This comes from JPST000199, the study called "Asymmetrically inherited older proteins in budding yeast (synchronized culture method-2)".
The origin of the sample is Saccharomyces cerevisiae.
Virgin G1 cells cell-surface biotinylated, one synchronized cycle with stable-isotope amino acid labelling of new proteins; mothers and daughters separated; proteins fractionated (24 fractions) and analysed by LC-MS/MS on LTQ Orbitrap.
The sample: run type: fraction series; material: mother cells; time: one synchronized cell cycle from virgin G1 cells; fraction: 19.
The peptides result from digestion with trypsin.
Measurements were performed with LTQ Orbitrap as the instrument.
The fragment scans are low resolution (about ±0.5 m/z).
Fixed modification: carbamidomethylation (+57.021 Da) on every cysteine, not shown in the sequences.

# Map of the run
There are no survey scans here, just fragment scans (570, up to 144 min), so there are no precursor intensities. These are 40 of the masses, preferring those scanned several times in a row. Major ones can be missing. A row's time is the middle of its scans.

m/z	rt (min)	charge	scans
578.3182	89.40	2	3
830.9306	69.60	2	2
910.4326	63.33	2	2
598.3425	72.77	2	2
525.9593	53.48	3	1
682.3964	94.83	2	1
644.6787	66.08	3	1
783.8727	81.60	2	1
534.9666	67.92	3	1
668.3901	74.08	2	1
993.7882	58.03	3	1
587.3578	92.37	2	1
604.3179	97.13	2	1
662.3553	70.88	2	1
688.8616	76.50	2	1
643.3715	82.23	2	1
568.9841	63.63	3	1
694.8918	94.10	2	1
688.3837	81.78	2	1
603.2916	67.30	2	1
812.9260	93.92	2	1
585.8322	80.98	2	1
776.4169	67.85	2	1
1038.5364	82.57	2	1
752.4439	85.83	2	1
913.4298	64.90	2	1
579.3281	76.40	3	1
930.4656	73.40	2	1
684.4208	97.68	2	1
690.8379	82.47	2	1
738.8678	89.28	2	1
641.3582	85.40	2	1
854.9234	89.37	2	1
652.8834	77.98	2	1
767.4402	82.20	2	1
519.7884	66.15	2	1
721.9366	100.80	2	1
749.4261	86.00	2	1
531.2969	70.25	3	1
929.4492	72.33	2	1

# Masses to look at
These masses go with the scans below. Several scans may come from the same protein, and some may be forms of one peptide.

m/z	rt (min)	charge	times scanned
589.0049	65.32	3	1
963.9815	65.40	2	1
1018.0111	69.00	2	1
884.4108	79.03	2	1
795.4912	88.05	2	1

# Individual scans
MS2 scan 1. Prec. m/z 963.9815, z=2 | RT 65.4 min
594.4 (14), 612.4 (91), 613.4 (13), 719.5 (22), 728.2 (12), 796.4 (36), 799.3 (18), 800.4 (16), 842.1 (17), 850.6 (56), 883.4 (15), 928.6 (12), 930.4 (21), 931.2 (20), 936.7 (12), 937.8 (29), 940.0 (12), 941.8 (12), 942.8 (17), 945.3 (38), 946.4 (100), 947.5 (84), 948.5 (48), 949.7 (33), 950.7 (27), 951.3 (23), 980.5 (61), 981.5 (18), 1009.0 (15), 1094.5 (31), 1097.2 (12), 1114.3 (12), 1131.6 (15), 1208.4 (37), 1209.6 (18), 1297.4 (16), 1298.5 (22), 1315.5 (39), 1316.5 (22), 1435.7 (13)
Ranking:
* NIYTNINNPSPSPPPSSK (0.90)
Source protein: Protein SOK1 (SOK1, P40317)
Fragment assignments: 594.4 -> y6-H2O, 612.4 -> y6, 613.4 -> y6 13C, 719.5 -> b6, 796.4 -> y8, 850.6 -> y16^2, 883.4 -> y9, 930.4 -> b8-NH3, 980.5 -> y10, 981.5 -> y10 13C, 1094.5 -> y11, 1114.3 -> b10-NH3, 1131.6 -> b10, 1208.4 -> y12, 1209.6 -> y12 13C, 1297.4 -> b12-H2O, 1298.5 -> b12-NH3, 1315.5 -> b12, 1316.5 -> b12 13C, 1435.7 -> y14

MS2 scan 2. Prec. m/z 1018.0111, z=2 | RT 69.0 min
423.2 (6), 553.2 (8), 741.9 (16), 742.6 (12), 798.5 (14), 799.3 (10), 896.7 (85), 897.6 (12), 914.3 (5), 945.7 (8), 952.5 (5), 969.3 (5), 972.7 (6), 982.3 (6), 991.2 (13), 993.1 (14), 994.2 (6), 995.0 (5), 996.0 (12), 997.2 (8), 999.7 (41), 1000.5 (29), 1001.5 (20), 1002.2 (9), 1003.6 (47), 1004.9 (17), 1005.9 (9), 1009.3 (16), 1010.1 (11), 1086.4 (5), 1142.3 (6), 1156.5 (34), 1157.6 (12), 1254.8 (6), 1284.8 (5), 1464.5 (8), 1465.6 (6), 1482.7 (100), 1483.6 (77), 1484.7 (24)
Ranking:
* NEPVIPTKPSSSQWSYSK (0.90)
Source protein: THO complex subunit 2 (THO2, P53552)
Fragment assignments: 423.2 -> b4-NH3, 553.2 -> b5, 741.9 -> y13^2, 798.5 -> y6, 896.7 -> y16^2, 1009.3 -> precursor-H2O^2, 1156.5 -> y10, 1157.6 -> y10 13C, 1284.8 -> y11, 1482.7 -> y13, 1483.6 -> y13 13C

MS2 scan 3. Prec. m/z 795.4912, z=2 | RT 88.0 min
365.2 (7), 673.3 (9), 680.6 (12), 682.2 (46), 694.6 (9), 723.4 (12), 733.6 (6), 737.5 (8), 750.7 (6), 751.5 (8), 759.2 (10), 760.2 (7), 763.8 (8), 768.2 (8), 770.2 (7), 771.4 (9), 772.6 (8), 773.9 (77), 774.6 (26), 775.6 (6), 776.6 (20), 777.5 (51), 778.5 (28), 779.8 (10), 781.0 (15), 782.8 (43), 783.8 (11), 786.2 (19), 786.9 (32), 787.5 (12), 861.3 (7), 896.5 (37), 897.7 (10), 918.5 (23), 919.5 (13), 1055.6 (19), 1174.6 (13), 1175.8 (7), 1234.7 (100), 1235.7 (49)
Ranking:
* NIKPLQPGELILVR (0.60)
Source protein: Small ribosomal subunit protein uS8m (MRPS8, Q03799), if the peptide is right
Fragment assignments: 682.2 -> y12^2, 694.6 -> b6, 774.6 -> b7-NH3, 775.6 -> b7-NH3 13C, 786.9 -> precursor-H2O^2, 896.5 -> y8, 897.7 -> y8 13C, 1234.7 -> y11, 1235.7 -> y11 13C

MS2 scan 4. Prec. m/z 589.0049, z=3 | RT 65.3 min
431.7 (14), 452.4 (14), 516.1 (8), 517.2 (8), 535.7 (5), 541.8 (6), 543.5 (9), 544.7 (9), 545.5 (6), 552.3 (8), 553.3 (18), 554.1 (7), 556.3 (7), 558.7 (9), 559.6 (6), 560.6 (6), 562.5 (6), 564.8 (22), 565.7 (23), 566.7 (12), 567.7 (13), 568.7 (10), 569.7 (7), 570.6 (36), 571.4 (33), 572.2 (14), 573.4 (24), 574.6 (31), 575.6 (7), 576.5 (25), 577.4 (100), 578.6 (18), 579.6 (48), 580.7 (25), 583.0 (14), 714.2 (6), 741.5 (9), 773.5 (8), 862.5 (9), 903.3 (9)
Ranking: not identified

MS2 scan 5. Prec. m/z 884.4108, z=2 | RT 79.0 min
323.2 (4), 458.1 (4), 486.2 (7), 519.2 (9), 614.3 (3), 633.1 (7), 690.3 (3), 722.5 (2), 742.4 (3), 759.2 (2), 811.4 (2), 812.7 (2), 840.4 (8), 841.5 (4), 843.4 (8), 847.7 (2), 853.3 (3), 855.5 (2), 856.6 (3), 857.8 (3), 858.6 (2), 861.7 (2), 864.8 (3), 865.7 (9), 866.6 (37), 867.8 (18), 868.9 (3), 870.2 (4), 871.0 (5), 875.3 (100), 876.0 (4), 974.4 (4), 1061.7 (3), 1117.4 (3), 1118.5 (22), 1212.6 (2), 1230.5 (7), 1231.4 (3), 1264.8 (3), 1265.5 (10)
Ranking:
* QPNYFGSMTQCSTLK(+6) (0.99)
Source protein: Inositol-3-phosphate synthase (INO1, P11986)
Fragment assignments: 323.2 -> b3-NH3, 486.2 -> b4-NH3, 614.3 -> y5, 690.3 -> b6-NH3, 742.4 -> y6, 843.4 -> y7, 875.3 -> precursor-H2O^2, 974.4 -> y8, 1118.5 -> y10, 1265.5 -> y11

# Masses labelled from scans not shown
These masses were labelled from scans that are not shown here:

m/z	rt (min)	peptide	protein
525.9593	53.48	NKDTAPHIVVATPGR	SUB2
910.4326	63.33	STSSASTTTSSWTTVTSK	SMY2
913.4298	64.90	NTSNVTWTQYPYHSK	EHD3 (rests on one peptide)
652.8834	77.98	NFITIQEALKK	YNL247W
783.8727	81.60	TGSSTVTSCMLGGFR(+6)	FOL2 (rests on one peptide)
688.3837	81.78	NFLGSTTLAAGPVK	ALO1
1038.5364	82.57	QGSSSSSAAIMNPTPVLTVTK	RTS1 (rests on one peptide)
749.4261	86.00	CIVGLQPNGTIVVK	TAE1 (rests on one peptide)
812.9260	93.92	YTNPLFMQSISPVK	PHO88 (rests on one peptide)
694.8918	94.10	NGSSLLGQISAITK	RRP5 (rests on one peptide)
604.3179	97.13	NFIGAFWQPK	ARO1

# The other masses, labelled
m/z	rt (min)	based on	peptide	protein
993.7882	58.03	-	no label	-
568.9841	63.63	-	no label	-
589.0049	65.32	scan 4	no label	-
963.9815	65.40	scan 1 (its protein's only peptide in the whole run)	NIYTNINNPSPSPPPSSK	SOK1 (rests on one peptide)
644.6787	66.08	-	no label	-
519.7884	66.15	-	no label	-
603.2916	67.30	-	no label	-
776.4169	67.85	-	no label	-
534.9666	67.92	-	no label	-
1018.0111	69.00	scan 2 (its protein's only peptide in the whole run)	NEPVIPTKPSSSQWSYSK	THO2 (rests on one peptide)
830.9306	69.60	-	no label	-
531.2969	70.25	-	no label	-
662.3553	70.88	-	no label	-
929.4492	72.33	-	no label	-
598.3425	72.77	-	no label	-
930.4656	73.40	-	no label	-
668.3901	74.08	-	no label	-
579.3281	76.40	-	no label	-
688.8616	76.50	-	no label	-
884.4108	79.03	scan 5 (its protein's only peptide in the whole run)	QPNYFGSMTQCSTLK(+6)	INO1 (rests on one peptide)
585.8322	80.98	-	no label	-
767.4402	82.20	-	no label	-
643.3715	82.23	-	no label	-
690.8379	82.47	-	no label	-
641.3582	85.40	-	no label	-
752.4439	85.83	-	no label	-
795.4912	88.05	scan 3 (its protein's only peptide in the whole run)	NIKPLQPGELILVR (uncertain)	MRPS8, if the peptide is right (rests on one peptide)
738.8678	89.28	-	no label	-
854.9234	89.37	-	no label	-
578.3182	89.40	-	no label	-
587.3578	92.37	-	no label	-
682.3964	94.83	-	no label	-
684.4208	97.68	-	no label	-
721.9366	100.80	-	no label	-